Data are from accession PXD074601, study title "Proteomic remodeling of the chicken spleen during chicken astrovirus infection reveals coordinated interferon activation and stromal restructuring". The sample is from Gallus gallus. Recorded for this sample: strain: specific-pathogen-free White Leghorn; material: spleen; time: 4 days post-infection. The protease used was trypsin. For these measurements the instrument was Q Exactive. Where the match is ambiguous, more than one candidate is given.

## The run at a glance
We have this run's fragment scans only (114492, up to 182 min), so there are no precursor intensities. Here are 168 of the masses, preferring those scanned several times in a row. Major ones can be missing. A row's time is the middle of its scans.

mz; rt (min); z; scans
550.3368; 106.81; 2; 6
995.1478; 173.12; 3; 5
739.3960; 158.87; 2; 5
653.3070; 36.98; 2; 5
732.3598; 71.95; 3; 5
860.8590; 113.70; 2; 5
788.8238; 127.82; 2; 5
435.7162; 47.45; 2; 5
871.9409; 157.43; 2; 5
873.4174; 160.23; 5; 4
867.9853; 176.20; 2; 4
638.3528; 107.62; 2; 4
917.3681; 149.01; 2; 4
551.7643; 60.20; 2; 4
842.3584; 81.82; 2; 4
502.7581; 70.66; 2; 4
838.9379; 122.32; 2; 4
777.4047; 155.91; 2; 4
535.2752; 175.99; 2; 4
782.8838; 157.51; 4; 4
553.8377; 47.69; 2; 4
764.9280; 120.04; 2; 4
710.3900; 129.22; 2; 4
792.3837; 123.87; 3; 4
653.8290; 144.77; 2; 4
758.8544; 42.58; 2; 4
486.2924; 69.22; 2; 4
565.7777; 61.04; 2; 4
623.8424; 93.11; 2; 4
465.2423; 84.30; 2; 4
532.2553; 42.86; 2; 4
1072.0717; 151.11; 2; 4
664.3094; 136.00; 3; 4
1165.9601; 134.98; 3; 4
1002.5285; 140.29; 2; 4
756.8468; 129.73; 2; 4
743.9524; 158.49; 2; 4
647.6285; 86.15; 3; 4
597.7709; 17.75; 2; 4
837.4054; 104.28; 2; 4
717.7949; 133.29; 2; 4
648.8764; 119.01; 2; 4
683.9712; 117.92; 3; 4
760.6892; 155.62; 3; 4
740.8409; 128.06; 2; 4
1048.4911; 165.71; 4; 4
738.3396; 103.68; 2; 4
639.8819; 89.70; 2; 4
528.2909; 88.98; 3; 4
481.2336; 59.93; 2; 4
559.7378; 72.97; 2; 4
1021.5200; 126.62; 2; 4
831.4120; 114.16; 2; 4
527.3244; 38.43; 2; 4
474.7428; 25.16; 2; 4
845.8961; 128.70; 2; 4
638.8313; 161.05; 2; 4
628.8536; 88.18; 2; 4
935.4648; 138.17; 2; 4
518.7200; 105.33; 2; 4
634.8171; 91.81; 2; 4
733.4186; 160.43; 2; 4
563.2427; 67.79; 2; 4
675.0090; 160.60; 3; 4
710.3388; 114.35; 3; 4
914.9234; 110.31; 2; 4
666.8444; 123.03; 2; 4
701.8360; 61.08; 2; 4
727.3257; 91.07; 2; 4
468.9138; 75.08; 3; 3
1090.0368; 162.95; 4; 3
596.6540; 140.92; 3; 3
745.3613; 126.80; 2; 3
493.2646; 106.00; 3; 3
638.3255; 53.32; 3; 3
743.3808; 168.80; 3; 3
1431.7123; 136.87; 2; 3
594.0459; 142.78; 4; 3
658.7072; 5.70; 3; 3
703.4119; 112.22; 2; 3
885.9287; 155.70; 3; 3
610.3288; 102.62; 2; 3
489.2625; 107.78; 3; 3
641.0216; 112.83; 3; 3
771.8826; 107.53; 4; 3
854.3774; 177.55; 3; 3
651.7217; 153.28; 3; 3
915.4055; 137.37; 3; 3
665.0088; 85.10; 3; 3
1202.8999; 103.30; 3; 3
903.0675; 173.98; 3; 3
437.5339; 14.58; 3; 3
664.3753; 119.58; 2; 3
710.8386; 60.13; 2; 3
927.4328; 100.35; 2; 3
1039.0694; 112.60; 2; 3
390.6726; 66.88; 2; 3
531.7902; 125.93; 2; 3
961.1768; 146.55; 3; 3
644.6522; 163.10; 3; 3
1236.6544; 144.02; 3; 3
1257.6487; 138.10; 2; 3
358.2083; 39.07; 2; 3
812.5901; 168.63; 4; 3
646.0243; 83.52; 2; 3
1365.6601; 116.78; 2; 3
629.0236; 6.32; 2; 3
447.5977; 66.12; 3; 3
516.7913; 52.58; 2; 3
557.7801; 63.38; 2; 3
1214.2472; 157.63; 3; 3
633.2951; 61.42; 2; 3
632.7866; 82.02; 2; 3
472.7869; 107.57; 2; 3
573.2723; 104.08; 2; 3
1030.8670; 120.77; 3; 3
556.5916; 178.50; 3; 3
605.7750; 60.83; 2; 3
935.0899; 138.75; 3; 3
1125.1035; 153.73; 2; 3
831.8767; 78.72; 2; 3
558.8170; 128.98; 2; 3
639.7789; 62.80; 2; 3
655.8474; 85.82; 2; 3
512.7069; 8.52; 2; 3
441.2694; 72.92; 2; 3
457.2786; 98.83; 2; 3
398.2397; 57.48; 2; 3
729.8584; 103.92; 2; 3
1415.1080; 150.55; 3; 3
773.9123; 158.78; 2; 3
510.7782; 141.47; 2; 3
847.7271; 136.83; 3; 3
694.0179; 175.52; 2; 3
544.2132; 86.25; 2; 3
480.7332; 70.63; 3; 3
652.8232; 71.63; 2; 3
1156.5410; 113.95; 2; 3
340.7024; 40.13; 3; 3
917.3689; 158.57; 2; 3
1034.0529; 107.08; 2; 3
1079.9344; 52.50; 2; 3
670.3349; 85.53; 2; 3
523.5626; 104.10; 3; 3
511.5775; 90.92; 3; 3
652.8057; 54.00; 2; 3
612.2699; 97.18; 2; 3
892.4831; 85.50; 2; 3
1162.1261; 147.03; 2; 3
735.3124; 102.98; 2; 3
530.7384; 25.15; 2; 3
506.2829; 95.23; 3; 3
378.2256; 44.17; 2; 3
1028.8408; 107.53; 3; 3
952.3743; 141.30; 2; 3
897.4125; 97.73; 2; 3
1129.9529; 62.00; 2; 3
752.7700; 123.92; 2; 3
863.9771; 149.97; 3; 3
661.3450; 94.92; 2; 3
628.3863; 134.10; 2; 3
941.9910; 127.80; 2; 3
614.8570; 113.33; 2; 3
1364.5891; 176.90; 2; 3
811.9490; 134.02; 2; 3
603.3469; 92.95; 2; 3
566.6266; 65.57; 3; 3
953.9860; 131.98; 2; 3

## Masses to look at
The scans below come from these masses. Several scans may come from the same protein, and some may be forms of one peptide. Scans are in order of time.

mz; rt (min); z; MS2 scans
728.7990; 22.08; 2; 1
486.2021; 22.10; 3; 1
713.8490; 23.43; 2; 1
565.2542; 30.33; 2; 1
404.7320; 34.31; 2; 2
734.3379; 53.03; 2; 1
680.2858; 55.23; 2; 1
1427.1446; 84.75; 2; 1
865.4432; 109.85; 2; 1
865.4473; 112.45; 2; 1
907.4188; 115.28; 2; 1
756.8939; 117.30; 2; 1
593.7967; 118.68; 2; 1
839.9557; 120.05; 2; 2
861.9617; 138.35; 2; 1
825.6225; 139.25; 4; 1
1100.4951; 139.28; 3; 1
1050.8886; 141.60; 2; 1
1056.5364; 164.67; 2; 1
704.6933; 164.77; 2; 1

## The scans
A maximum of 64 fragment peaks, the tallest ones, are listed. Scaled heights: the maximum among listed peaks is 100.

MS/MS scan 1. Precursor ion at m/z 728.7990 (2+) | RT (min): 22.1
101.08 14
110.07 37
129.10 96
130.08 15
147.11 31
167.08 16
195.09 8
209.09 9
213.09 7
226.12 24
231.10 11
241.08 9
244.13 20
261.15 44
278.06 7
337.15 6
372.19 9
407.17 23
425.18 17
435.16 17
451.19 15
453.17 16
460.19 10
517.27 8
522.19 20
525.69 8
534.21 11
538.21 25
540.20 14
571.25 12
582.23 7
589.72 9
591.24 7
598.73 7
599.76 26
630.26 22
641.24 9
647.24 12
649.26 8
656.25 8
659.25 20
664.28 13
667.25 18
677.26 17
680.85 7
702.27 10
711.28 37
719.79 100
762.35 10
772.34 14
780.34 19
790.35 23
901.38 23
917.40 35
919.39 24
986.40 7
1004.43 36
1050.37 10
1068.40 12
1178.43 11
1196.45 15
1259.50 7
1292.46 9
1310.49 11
Annotation: 110.07 -> imm(H), 129.10 -> y1-H2O, 147.11 -> y1, 195.09 -> int. GH, 231.10 -> a2, 241.08 -> b2-H2O, 244.13 -> y2-NH3, 278.06 -> int. C[Methylthio]Q, 372.19 -> y3-NH3, 425.18 -> a4, 435.16 -> b4-H2O, 451.19 -> b8-H2O 2+, 453.17 -> b4, 522.19 -> b5-H2O, 525.69 -> b9-H2O 2+, 538.21 -> y4, 540.20 -> b5, 571.25 -> y9 2+, 589.72 -> b10-H2O 2+, 591.24 -> y10-NH3 2+, 598.73 -> b10 2+, 599.76 -> y10 2+, 647.24 -> b11-NH3 2+, 649.26 -> a6, 659.25 -> b6-H2O, 664.28 -> y11 2+, 667.25 -> y5, 677.26 -> b6, 719.79 -> prec-H2O 2+, 772.34 -> b7-H2O, 780.34 -> y6, 790.35 -> b7, 901.38 -> b8-H2O, 917.40 -> y7, 919.39 -> b8, 986.40 -> y8-H2O, 1004.43 -> y8, 1050.37 -> b9-H2O, 1068.40 -> b9, 1178.43 -> b10-H2O, 1196.45 -> b10, 1310.49 -> b11
Best match: EEGHSHLEC[Methylthio]QNK
Match confidence: 0.99
Protein: Macrophage-expressed gene 1 protein (MPEG1, A0A8V1A5A2)

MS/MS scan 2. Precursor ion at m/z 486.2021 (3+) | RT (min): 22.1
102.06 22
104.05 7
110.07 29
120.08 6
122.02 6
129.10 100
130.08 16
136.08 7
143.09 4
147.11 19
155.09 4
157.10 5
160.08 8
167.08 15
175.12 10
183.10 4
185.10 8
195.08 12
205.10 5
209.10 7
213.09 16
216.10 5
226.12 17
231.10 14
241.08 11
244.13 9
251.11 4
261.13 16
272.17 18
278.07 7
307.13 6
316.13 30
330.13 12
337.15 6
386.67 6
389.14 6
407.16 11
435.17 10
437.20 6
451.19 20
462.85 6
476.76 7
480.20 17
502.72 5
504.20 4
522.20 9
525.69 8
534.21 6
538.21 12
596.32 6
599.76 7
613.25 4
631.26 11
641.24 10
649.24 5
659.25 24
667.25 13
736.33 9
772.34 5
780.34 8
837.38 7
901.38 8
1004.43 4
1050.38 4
The same neutral mass as scan 1, at another charge and at about the same time. Recurring here: that scan's y1, y4, y5, y6, y8 and y10 2+.
Annotation: 102.06 -> a1, 110.07 -> imm(H), 147.11 -> y1, 231.10 -> a2, 241.08 -> b2-H2O, 244.13 -> y2-NH3, 330.13 -> b6-H2O 2+, 386.67 -> b7-H2O 2+, 435.17 -> b4-H2O, 451.19 -> b8-H2O 2+, 480.20 -> prec-H2O 3+, 502.72 -> y8 2+, 522.20 -> b5-H2O, 525.69 -> b9-H2O 2+, 538.21 -> y4, 599.76 -> y10 2+, 649.24 -> y5-H2O, 659.25 -> b6-H2O, 667.25 -> y5, 772.34 -> b7-H2O, 780.34 -> y6, 901.38 -> b8-H2O, 1004.43 -> y8, 1050.38 -> b9-H2O
Best match: EEGHSHLEC[Methylthio]QNK
Match confidence: 0.99
Protein: Macrophage-expressed gene 1 protein (MPEG1, A0A8V1A5A2)

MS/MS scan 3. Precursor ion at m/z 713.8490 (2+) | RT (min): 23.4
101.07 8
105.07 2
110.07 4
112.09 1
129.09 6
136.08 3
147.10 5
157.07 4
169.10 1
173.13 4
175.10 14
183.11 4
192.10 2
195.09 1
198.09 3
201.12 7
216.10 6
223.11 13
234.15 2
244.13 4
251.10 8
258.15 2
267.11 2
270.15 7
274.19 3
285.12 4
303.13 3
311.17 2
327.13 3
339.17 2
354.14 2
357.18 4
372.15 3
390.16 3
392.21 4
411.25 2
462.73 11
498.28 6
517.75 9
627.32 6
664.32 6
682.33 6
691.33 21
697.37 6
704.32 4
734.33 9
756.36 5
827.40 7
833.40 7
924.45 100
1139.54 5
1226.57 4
Annotation: 101.07 -> imm(Q), 110.07 -> imm(H), 112.09 -> imm(R-NH3), 169.10 -> int. PA, 173.13 -> a2, 183.11 -> b2-H2O, 198.09 -> int. SQ-H2O, 216.10 -> int. SQ, 270.15 -> b3-H2O, 274.19 -> y2, 285.12 -> int. SSQ-H2O, 303.13 -> int. SSQ, 354.14 -> int. ESH, 357.18 -> b4-H2O, 390.16 -> int. SSSQ, 411.25 -> y3, 462.73 -> y8 2+, 498.28 -> y4, 517.75 -> y9-H2O 2+, 627.32 -> y5, 756.36 -> y6, 827.40 -> y7, 924.45 -> y8, 1139.54 -> y10, 1226.57 -> y11
Best match: LSSSQPAEESHVR
Match confidence: 0.99
Protein: Metastasis-associated protein MTA3 (MTA3, A0A8V0ZDZ1)

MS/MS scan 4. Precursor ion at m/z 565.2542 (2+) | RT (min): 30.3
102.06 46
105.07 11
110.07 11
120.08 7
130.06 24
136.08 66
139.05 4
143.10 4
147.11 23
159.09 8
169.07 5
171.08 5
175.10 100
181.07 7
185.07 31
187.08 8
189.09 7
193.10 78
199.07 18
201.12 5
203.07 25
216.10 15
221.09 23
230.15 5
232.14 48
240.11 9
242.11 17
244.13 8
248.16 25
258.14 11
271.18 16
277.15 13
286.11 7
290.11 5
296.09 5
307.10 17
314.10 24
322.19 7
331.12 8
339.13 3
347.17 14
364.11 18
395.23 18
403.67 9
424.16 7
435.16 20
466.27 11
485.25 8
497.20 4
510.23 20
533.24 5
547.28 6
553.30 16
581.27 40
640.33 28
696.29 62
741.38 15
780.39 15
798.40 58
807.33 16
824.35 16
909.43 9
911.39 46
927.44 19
Annotation: 102.06 -> imm(E), 120.08 -> imm(F), 203.07 -> b2, 230.15 -> y2-H2O, 248.16 -> y2, 277.15 -> y5 2+, 314.10 -> b3-H2O, 395.23 -> y3, 466.27 -> y4, 553.30 -> y5, 640.33 -> y6, 741.38 -> y7, 780.39 -> y8-H2O, 798.40 -> y8, 909.43 -> y9-H2O, 927.44 -> y9
Best match: DSEGTSSAFTK
Match confidence: 0.99
Protein: Macrophage-expressed gene 1 protein (MPEG1, A0A8V1A5A2)

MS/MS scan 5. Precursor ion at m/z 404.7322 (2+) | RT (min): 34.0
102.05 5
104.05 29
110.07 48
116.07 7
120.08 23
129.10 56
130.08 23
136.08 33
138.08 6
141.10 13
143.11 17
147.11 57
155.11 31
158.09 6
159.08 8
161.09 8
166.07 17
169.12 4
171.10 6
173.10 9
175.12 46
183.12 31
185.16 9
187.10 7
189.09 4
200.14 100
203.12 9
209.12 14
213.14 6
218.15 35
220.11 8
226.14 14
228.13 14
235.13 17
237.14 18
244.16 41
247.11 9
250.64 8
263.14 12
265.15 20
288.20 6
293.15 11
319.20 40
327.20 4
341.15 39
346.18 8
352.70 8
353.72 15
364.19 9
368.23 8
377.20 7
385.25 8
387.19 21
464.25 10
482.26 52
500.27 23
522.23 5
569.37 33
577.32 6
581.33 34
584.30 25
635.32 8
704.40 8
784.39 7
Annotation: 130.08 -> y1-NH3, 136.08 -> imm(Y), 200.14 -> a2, 218.15 -> y2, 228.13 -> b2, 319.20 -> y3, 327.20 -> b3, 346.18 -> int. VYT-H2O, 364.19 -> int. VYT, 464.25 -> y4-H2O, 482.26 -> y4, 581.33 -> y5
Best match: NLVYTAK
Match confidence: 0.98
Protein: Macrophage-expressed gene 1 protein (MPEG1, A0A8V1A5A2)

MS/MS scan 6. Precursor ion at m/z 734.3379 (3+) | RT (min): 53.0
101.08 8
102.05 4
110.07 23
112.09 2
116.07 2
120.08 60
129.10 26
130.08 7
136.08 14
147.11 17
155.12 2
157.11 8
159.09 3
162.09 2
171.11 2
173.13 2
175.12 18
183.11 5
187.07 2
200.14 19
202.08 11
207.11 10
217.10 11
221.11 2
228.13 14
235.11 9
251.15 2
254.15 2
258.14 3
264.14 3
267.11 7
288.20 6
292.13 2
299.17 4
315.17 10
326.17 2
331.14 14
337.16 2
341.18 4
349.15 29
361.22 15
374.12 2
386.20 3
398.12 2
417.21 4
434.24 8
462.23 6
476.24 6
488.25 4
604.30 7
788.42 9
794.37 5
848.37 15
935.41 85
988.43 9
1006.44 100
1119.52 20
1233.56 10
Annotation: no assignments
Best match: unassigned

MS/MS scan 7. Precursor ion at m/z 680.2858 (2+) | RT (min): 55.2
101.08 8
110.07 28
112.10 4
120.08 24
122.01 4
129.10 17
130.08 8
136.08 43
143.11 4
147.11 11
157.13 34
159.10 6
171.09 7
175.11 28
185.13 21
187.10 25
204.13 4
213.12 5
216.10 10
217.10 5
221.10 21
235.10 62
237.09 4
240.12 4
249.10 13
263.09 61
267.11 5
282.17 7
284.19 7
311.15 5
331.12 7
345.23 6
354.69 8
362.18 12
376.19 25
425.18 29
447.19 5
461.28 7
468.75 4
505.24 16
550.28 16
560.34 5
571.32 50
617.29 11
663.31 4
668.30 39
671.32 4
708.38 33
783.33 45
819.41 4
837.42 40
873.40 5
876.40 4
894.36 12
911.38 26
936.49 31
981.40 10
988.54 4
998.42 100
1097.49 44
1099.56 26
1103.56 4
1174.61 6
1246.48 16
Annotation: 136.08 -> imm(Y), 263.09 -> b2, 331.12 -> int. SQD, 376.19 -> y4, 447.19 -> y8-H2O 2+, 505.24 -> y5, 668.30 -> y6, 783.33 -> y7, 894.36 -> y8-NH3, 911.38 -> y8, 981.40 -> y9-NH3, 998.42 -> y9, 1097.49 -> y10, 1246.48 -> y11
Best match: LC[Methylthio]VSQDYEGGSR
Match confidence: 0.99
Protein: Macrophage-expressed gene 1 protein (MPEG1, A0A8V1A5A2)
Likely interfering peptide: NFYVEHPEVAR/2 at m/z 680.84, with 345.23 -> y3, 425.18 -> b3, 571.32 -> y5, 708.38 -> y6, 837.42 -> y7, 936.49 -> y8

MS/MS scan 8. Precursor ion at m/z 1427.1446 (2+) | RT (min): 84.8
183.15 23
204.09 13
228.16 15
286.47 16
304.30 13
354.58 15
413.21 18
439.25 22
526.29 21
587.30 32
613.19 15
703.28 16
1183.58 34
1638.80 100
Annotation: 183.15 -> a2, 439.25 -> b4, 526.29 -> b5, 587.30 -> y6
Best match: LPVESPEDSTTVNMGEGHQQEPAGLTE selected as M+1
Match confidence: 0.35
Lower-ranked matches: LPVESPEDSTTVN[Deamidated]MGEGHQQEPAGLTE - 0.15; something unlisted - 0.50
A deamidated peptide is hard to tell from a heavier isotope of the unmodified one.
Protein: Macrophage-expressed gene 1 protein (MPEG1, A0A8V1A5A2), if the peptide is right

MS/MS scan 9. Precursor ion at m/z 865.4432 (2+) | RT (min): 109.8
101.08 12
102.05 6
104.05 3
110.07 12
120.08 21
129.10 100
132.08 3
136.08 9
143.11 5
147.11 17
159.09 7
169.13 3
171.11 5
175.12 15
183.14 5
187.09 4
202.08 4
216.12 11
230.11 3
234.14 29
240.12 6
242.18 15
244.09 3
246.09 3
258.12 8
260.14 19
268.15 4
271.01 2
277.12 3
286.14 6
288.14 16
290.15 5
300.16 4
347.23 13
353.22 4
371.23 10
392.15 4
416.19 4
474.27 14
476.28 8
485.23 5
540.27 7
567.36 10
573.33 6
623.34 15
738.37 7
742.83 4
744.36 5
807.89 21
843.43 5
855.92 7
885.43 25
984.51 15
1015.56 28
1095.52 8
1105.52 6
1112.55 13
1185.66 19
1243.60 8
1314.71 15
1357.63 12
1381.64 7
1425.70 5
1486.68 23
Annotation: 175.12 -> y1, 260.14 -> a2, 290.15 -> y2, 416.19 -> b3, 474.27 -> y4, 1015.56 -> y9, 1185.66 -> y11, 1314.71 -> y12
Best match: TWQEGISNQLVAIDR
Match confidence: 0.99
Protein: Macrophage-expressed gene 1 protein (MPEG1, A0A8V1A5A2)

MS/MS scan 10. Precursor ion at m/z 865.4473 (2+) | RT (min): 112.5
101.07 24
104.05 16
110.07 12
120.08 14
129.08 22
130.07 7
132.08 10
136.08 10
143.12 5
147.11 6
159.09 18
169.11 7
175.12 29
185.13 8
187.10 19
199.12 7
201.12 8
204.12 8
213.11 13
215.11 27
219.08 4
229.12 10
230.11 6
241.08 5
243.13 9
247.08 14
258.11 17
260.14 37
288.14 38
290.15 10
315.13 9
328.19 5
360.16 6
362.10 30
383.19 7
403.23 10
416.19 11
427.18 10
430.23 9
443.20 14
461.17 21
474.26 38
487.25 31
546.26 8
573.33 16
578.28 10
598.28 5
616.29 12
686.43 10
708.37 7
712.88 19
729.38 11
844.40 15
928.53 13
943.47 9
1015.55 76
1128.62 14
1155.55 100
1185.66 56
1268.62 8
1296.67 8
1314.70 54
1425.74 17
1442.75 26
The same precursor as scan 9, but 3 min later. The peaks in common include scan 9's b3, y1, y2, y4, y9, y11 and y12.
Annotation: 101.07 -> imm(Q), 159.09 -> imm(W), 175.12 -> y1, 185.13 -> int. AI, 201.12 -> int. IS, 229.12 -> int. ID, 260.14 -> a2, 288.14 -> b2, 290.15 -> y2, 315.13 -> int. QEG, 403.23 -> y3, 416.19 -> b3, 474.26 -> y4, 573.33 -> y5, 686.43 -> y6, 712.88 -> y13-H2O 2+, 928.53 -> y8, 1015.55 -> y9, 1128.62 -> y10, 1185.66 -> y11, 1296.67 -> y12-H2O, 1314.70 -> y12, 1425.74 -> y13-NH3, 1442.75 -> y13
Best match: TWQEGISNQLVAIDR
Match confidence: 0.99
Protein: Macrophage-expressed gene 1 protein (MPEG1, A0A8V1A5A2)

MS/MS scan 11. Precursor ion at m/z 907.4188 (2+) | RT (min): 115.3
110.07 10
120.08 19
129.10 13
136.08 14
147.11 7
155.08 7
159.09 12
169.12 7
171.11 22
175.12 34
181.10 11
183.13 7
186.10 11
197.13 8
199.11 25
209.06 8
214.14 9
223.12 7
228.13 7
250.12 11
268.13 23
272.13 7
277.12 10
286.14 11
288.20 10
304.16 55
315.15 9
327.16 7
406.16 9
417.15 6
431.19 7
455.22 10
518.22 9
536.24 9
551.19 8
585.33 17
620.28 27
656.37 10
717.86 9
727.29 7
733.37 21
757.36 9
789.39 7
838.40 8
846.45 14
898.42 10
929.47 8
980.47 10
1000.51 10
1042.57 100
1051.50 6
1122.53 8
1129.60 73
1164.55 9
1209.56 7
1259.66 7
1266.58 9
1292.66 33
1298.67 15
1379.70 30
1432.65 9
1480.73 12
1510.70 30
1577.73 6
Annotation: 136.08 -> imm(Y), 175.12 -> y1, 197.13 -> int. PV, 268.13 -> int. PTS-H2O, 286.14 -> int. PTS, 304.16 -> y2, 536.24 -> int. PTSYS, 620.28 -> y5, 733.37 -> y6, 846.45 -> y7, 898.42 -> prec-H2O 2+, 1042.57 -> y9, 1129.60 -> y10, 1292.66 -> y11, 1379.70 -> y12
Best match: SC[Methylthio]PTSYSPVLLGMQER
Match confidence: 0.99
Protein: Macrophage-expressed gene 1 protein (MPEG1, A0A8V1A5A2)

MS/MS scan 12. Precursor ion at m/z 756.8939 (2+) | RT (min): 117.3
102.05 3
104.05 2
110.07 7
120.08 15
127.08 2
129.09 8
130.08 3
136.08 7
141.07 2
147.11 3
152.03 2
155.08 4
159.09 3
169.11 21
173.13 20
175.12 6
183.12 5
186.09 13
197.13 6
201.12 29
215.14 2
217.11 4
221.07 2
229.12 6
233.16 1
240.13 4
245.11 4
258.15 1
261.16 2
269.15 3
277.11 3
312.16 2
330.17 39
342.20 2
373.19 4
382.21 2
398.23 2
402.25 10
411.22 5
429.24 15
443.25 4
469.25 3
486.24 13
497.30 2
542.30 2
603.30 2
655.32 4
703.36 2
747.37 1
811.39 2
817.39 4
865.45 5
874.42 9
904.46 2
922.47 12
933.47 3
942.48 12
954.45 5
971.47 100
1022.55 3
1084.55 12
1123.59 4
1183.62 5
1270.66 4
Annotation: 102.05 -> imm(E), 155.08 -> int. PG, 159.09 -> imm(W), 173.13 -> a2, 175.12 -> y1, 201.12 -> b2, 229.12 -> int. EV, 312.16 -> b3-H2O, 330.17 -> b3, 342.20 -> int. LEV, 402.25 -> y3, 411.22 -> b4-H2O, 429.24 -> b4, 486.24 -> y9 2+, 703.36 -> y5, 817.39 -> y7, 874.42 -> y8, 954.45 -> y9-NH3, 971.47 -> y9, 1084.55 -> y10, 1183.62 -> y11
Best match: SLEVLPGGGWDNLR
Match confidence: 0.99
Protein: Macrophage-expressed gene 1 protein (MPEG1, A0A8V1A5A2)

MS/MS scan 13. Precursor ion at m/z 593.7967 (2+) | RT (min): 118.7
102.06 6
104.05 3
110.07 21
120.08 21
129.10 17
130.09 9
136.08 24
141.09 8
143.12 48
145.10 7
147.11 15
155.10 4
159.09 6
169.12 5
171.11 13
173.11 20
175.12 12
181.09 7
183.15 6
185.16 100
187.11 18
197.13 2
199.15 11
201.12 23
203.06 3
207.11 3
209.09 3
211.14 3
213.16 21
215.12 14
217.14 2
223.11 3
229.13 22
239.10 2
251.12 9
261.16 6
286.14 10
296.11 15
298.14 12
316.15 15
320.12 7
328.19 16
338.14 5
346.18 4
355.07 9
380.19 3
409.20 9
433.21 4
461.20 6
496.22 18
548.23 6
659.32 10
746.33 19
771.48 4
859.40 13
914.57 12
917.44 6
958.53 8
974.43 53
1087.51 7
Annotation: 129.10 -> y1-H2O, 130.09 -> y1-NH3, 136.08 -> imm(Y), 147.11 -> y1, 185.16 -> a2, 201.12 -> int. LS, 213.16 -> b2, 296.11 -> y2, 298.14 -> int. DLS-H2O, 316.15 -> int. DLS, 320.12 -> int. SYS-H2O, 328.19 -> b3, 338.14 -> int. SYS, 409.20 -> y3, 496.22 -> y4, 746.33 -> y6, 859.40 -> y7, 974.43 -> y8, 1087.51 -> y9
Best match: VIDLSYSLC[Methylthio]K
Match confidence: 0.99
Protein: Macrophage-expressed gene 1 protein (MPEG1, A0A8V1A5A2)

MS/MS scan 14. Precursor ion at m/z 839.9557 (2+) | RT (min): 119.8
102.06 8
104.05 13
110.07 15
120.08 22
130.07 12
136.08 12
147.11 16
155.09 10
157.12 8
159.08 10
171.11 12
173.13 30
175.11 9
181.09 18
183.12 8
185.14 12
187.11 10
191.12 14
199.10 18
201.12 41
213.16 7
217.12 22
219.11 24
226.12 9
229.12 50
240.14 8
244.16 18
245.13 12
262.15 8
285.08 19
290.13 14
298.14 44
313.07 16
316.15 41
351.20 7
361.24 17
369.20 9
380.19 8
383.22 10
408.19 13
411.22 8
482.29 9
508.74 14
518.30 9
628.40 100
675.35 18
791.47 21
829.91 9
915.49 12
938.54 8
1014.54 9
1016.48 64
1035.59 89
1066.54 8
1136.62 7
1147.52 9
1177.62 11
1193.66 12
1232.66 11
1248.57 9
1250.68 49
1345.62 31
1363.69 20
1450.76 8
Annotation: 102.06 -> imm(E), 120.08 -> imm(F), 136.08 -> imm(Y), 147.11 -> y1, 201.12 -> a2, 229.12 -> b2, 298.14 -> b3-H2O, 316.15 -> b3, 361.24 -> y3, 408.19 -> int. PFY, 411.22 -> b4-H2O, 518.30 -> y9 2+, 628.40 -> y6, 675.35 -> int. PFYPGI, 791.47 -> y7, 938.54 -> y8, 1035.59 -> y9, 1193.66 -> y11, 1232.66 -> y12-H2O, 1250.68 -> y12
Best match: VESIGGTPFYPGITLK
Match confidence: 0.99
Protein: Macrophage-expressed gene 1 protein (MPEG1, A0A8V1A5A2)

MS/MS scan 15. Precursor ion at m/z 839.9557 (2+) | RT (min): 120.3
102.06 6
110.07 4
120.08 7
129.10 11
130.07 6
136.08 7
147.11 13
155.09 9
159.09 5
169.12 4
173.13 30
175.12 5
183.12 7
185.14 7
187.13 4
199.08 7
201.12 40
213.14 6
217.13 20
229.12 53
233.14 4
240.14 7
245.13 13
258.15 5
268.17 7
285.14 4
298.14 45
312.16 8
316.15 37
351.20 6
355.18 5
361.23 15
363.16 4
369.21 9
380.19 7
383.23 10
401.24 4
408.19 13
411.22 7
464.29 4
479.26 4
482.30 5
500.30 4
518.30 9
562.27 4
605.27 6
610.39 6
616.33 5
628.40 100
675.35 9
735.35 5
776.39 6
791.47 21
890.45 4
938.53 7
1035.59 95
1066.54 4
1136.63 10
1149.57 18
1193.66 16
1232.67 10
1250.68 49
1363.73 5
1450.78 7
The same precursor as scan 14. Shared peaks include scan 14's b3, y6, y7, y8, y9, y9 2+, y11 and y12.
Annotation: 102.06 -> imm(E), 120.08 -> imm(F), 136.08 -> imm(Y), 201.12 -> a2, 229.12 -> b2, 245.13 -> int. PF, 258.15 -> int. SIG, 268.17 -> int. PGI, 298.14 -> b3-H2O, 316.15 -> b3, 411.22 -> b4-H2O, 482.30 -> int. PGITL, 518.30 -> y9 2+, 562.27 -> int. PFYPG, 610.39 -> y6-H2O, 628.40 -> y6, 675.35 -> int. PFYPGI, 791.47 -> y7, 938.53 -> y8, 1035.59 -> y9, 1136.63 -> y10, 1193.66 -> y11, 1232.67 -> y12-H2O, 1250.68 -> y12, 1450.78 -> y14
Best match: VESIGGTPFYPGITLK
Match confidence: 0.99
Protein: Macrophage-expressed gene 1 protein (MPEG1, A0A8V1A5A2)

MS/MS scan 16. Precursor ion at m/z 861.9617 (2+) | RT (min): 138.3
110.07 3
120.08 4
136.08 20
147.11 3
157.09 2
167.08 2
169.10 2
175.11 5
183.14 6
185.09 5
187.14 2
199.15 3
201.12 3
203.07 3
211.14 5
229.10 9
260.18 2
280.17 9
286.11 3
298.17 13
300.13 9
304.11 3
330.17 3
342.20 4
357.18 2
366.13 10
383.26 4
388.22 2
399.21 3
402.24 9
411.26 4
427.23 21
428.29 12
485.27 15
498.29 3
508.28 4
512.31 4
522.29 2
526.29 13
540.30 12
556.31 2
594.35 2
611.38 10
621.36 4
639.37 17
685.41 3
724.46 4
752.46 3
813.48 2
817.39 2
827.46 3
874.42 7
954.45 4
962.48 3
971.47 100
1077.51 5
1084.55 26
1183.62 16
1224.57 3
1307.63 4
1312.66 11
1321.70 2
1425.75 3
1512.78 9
Relative to scan 12, this peptide measures about 210.14 Da heavier. The peaks in common include scan 12's y3, y7, y8, y9, y10 and y11. Shifted by that mass: scan 12's b2 to 411.26 (b4 here), b3 to 540.30 (b5 here), b4 to 639.37 (b6 here).
Annotation: 167.08 -> int. PS-H2O, 185.09 -> int. PS, 211.14 -> b2, 280.17 -> b3-H2O, 298.17 -> b3, 342.20 -> int. LEV, 383.26 -> a4, 402.24 -> y3, 411.26 -> b4, 512.31 -> a5, 522.29 -> b5-H2O, 526.29 -> int. PSLEV, 540.30 -> b5, 611.38 -> a6, 621.36 -> b6-H2O, 639.37 -> b6, 724.46 -> a7, 752.46 -> b7, 817.39 -> y7, 874.42 -> y8, 954.45 -> y9-NH3, 971.47 -> y9, 1084.55 -> y10, 1183.62 -> y11, 1312.66 -> y12, 1425.75 -> y13, 1512.78 -> y14
Best match: LPSLEVLPGGGWDNLR
Match confidence: 0.99
Protein: Macrophage-expressed gene 1 protein (MPEG1, A0A8V1A5A2)
Likely interfering peptide: SDYMFDC[Methylthio]GAGSLPALK/2 at m/z 860.87, with 203.07 -> b2, 366.13 -> b3, 813.48 -> y9, 962.48 -> y10, 1077.51 -> y11, 1224.57 -> y12

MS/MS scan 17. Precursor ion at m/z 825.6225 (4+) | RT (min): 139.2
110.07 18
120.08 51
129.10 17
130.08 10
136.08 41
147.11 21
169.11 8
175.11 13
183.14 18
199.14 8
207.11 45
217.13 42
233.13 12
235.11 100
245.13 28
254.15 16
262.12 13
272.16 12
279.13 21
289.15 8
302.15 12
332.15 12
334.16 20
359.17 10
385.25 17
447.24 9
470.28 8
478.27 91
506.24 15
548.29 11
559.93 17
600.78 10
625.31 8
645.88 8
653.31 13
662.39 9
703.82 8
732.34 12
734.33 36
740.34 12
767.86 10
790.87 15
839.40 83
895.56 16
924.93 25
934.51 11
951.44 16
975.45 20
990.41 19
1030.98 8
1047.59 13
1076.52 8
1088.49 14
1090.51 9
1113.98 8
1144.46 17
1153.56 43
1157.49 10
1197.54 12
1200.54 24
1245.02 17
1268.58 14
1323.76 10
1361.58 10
Annotation: 110.07 -> imm(H), 120.08 -> imm(F), 136.08 -> imm(Y), 147.11 -> y1, 207.11 -> a2, 217.13 -> int. PF-CO, 235.11 -> b2, 245.13 -> int. PF, 262.12 -> int. FGG, 302.15 -> int. PFG, 478.27 -> y4, 506.24 -> int. PFGGF, 559.93 -> y16 3+, 653.31 -> int. PFGGFF, 734.33 -> y14 2+, 790.87 -> y15 2+, 839.40 -> b8, 924.93 -> y18 2+, 951.44 -> y9, 975.45 -> y19 2+, 1030.98 -> y20-NH3 2+, 1088.49 -> y10, 1113.98 -> y21 2+, 1157.49 -> y22 2+, 1361.58 -> y26 2+
Best match: YAVPFGGFFSC[Methylthio]QTGNPLGGQHHGTAEDPYAK
Match confidence: 0.90
Protein: Macrophage-expressed gene 1 protein (MPEG1, A0A8V1A5A2)

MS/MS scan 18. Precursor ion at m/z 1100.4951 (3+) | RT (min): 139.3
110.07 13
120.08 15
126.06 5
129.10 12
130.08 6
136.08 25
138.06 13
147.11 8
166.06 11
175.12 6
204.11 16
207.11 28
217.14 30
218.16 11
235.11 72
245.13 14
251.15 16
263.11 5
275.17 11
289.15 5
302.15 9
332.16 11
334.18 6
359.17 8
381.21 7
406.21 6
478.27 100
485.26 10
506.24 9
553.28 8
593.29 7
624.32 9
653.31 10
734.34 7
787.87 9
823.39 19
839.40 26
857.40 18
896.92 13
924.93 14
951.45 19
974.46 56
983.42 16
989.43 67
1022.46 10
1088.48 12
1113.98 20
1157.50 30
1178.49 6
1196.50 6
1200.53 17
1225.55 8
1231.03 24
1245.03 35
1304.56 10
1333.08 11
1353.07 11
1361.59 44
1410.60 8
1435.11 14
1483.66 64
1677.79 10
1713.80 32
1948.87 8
The same neutral mass as scan 17, at another charge and at about the same time. The peaks in common include that scan's y4, y9, y10, y14 2+, y18 2+, y21 2+, y22 2+ and y26 2+.
Annotation: 110.07 -> imm(H), 120.08 -> imm(F), 129.10 -> y1-H2O, 136.08 -> imm(Y), 147.11 -> y1, 207.11 -> a2, 235.11 -> b2, 245.13 -> int. PF, 302.15 -> int. PFG, 332.16 -> int. PYA, 334.18 -> b3, 359.17 -> int. PFGG, 381.21 -> y3, 478.27 -> y4, 593.29 -> y5, 653.31 -> int. PFGGFF, 734.34 -> y14 2+, 839.40 -> b8, 924.93 -> y18 2+, 951.45 -> y9, 989.43 -> y28 3+, 1022.46 -> y29 3+, 1088.48 -> y10, 1113.98 -> y21 2+, 1157.50 -> y22 2+, 1225.55 -> y11, 1231.03 -> y23 2+, 1245.03 -> b24-H2O 2+, 1304.56 -> y24 2+, 1333.08 -> y25 2+, 1353.07 -> y26-NH3 2+, 1361.59 -> y26 2+, 1435.11 -> y27 2+, 1483.66 -> y28 2+, 1677.79 -> y16
Best match: YAVPFGGFFSC[Methylthio]QTGNPLGGQHHGTAEDPYAK
Match confidence: 0.99
Protein: Macrophage-expressed gene 1 protein (MPEG1, A0A8V1A5A2)

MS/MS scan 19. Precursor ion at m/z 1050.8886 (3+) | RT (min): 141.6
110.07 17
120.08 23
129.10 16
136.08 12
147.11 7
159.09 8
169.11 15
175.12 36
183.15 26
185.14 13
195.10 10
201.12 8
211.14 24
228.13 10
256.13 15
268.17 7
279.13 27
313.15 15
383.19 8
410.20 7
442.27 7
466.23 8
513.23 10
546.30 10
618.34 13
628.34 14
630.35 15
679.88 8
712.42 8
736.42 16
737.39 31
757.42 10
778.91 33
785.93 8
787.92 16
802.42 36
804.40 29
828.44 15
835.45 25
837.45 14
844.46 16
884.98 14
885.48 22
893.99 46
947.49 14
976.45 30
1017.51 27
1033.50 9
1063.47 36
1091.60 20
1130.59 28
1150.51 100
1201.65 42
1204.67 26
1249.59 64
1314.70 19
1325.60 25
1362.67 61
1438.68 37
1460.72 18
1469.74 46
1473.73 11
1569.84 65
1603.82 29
Annotation: 120.08 -> imm(F), 175.12 -> y1, 183.15 -> a2, 201.12 -> int. TV, 211.14 -> b2, 228.13 -> int. NL, 268.17 -> int. PAV, 383.19 -> int. PAVD, 546.30 -> b10 2+, 618.34 -> y5, 712.42 -> b6, 736.42 -> b14 2+, 804.40 -> y7, 835.45 -> b16-H2O 2+, 844.46 -> b16 2+, 884.98 -> b17-H2O 2+, 885.48 -> b17-NH3 2+, 893.99 -> b17 2+, 976.45 -> y9, 1063.47 -> y10, 1091.60 -> b10, 1150.51 -> y11, 1201.65 -> b24 2+, 1204.67 -> b11, 1249.59 -> y12, 1362.67 -> y13, 1469.74 -> y28 2+, 1569.84 -> b15-NH3
Best match: LPPFTRPPANLPAVDTVLVSSGDGESAWVR selected as M+2
Match confidence: 0.99
Protein: Macrophage-expressed gene 1 protein (MPEG1, A0A8V1A5A2)

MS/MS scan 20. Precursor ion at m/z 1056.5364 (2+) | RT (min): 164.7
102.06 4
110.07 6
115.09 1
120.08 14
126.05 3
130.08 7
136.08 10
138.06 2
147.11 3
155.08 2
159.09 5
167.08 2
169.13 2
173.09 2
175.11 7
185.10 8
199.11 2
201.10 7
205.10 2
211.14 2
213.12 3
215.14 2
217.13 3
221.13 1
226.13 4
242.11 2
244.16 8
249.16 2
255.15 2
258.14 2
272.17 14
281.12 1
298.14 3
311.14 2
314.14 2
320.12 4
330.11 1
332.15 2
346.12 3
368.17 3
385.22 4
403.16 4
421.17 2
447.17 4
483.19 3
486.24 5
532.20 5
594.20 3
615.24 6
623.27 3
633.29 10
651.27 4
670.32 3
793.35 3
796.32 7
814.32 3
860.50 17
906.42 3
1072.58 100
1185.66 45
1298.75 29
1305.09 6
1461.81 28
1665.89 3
Annotation: 120.08 -> imm(F), 136.08 -> imm(Y), 205.10 -> int. GF, 211.14 -> int. IP, 215.14 -> int. TI, 255.15 -> y2-NH3, 272.17 -> y2, 311.14 -> int. FY, 314.14 -> b3-H2O, 320.12 -> int. DGF, 346.12 -> int. TED, 447.17 -> b4, 483.19 -> int. DGFY, 623.27 -> a6, 651.27 -> b6, 796.32 -> b7-H2O, 814.32 -> b7, 860.50 -> y7, 1072.58 -> y9, 1185.66 -> y10, 1298.75 -> y11, 1461.81 -> y12, 1665.89 -> y14
Best match: TTEDGFYIIPDNIFTIPR
Match confidence: 0.90
Protein: Macrophage-expressed gene 1 protein (MPEG1, A0A8V1A5A2)

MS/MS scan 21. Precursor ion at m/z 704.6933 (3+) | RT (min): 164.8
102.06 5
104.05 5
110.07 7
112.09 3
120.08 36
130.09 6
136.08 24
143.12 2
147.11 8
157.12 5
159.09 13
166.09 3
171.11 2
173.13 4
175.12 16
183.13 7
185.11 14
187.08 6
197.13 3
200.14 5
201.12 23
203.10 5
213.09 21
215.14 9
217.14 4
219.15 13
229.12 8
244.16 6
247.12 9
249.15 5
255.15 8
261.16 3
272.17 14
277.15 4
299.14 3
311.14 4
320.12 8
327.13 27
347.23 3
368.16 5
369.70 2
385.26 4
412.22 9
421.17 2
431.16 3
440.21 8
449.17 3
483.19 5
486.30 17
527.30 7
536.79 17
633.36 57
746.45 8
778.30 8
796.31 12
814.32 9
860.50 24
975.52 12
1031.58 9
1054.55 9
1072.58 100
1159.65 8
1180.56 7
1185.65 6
The same neutral mass as scan 20, at another charge and at about the same time. The peaks in common include scan 20's b7, y2, y7, y9 and y10.
Annotation: 102.06 -> imm(E), 112.09 -> imm(R-NH3), 120.08 -> imm(F), 136.08 -> imm(Y), 175.12 -> y1, 197.13 -> int. TI-H2O, 203.10 -> b2, 215.14 -> int. TI, 255.15 -> y2-NH3, 261.16 -> int. IF, 272.17 -> y2, 277.15 -> int. YI, 311.14 -> int. FY, 320.12 -> int. DGF, 327.13 -> int. PDN, 368.16 -> int. GFY, 385.26 -> y3, 440.21 -> int. IPDN, 483.19 -> int. DGFY, 486.30 -> y4, 536.79 -> y9 2+, 633.36 -> y5, 746.45 -> y6, 796.31 -> b7-H2O, 814.32 -> b7, 860.50 -> y7, 975.52 -> y8, 1054.55 -> y9-H2O, 1072.58 -> y9, 1185.65 -> y10
Best match: TTEDGFYIIPDNIFTIPR
Match confidence: 0.99
Protein: Macrophage-expressed gene 1 protein (MPEG1, A0A8V1A5A2)

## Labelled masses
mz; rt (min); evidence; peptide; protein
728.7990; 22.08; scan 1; EEGHSHLEC[Methylthio]QNK; MPEG1
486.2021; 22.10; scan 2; EEGHSHLEC[Methylthio]QNK; MPEG1
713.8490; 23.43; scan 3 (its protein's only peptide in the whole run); LSSSQPAEESHVR; MTA3 (rests on one peptide)
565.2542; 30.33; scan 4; DSEGTSSAFTK; MPEG1
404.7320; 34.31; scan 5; NLVYTAK; MPEG1
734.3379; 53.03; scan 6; unknown; -
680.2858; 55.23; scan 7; LC[Methylthio]VSQDYEGGSR; MPEG1
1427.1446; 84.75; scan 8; LPVESPEDSTTVNMGEGHQQEPAGLTE selected as M+1 (only a guess); MPEG1, if the peptide is right
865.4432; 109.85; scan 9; TWQEGISNQLVAIDR; MPEG1
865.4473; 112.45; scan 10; TWQEGISNQLVAIDR; MPEG1
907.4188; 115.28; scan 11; SC[Methylthio]PTSYSPVLLGMQER; MPEG1
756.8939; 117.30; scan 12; SLEVLPGGGWDNLR; MPEG1
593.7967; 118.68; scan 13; VIDLSYSLC[Methylthio]K; MPEG1
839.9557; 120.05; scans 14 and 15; VESIGGTPFYPGITLK; MPEG1
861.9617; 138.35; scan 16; LPSLEVLPGGGWDNLR; MPEG1
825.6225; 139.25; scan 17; YAVPFGGFFSC[Methylthio]QTGNPLGGQHHGTAEDPYAK; MPEG1
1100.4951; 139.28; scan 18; YAVPFGGFFSC[Methylthio]QTGNPLGGQHHGTAEDPYAK; MPEG1
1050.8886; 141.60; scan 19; LPPFTRPPANLPAVDTVLVSSGDGESAWVR selected as M+2; MPEG1
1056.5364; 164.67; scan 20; TTEDGFYIIPDNIFTIPR; MPEG1
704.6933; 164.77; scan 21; TTEDGFYIIPDNIFTIPR; MPEG1

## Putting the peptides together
- Scans 1, 2, 4, 5, 7, 9, 10, 11, 12, 13, 14, 15, 16, 17, 18, 19, 20 and 21: 13 peptides of Macrophage-expressed gene 1 protein (MPEG1, A0A8V1A5A2). These scans cover residues 42-57, 64-91, 156-162, 256-266, 277-307, 413-440, 514-556 and 594-623 of its 720 residues. Scan 8 may belong here too.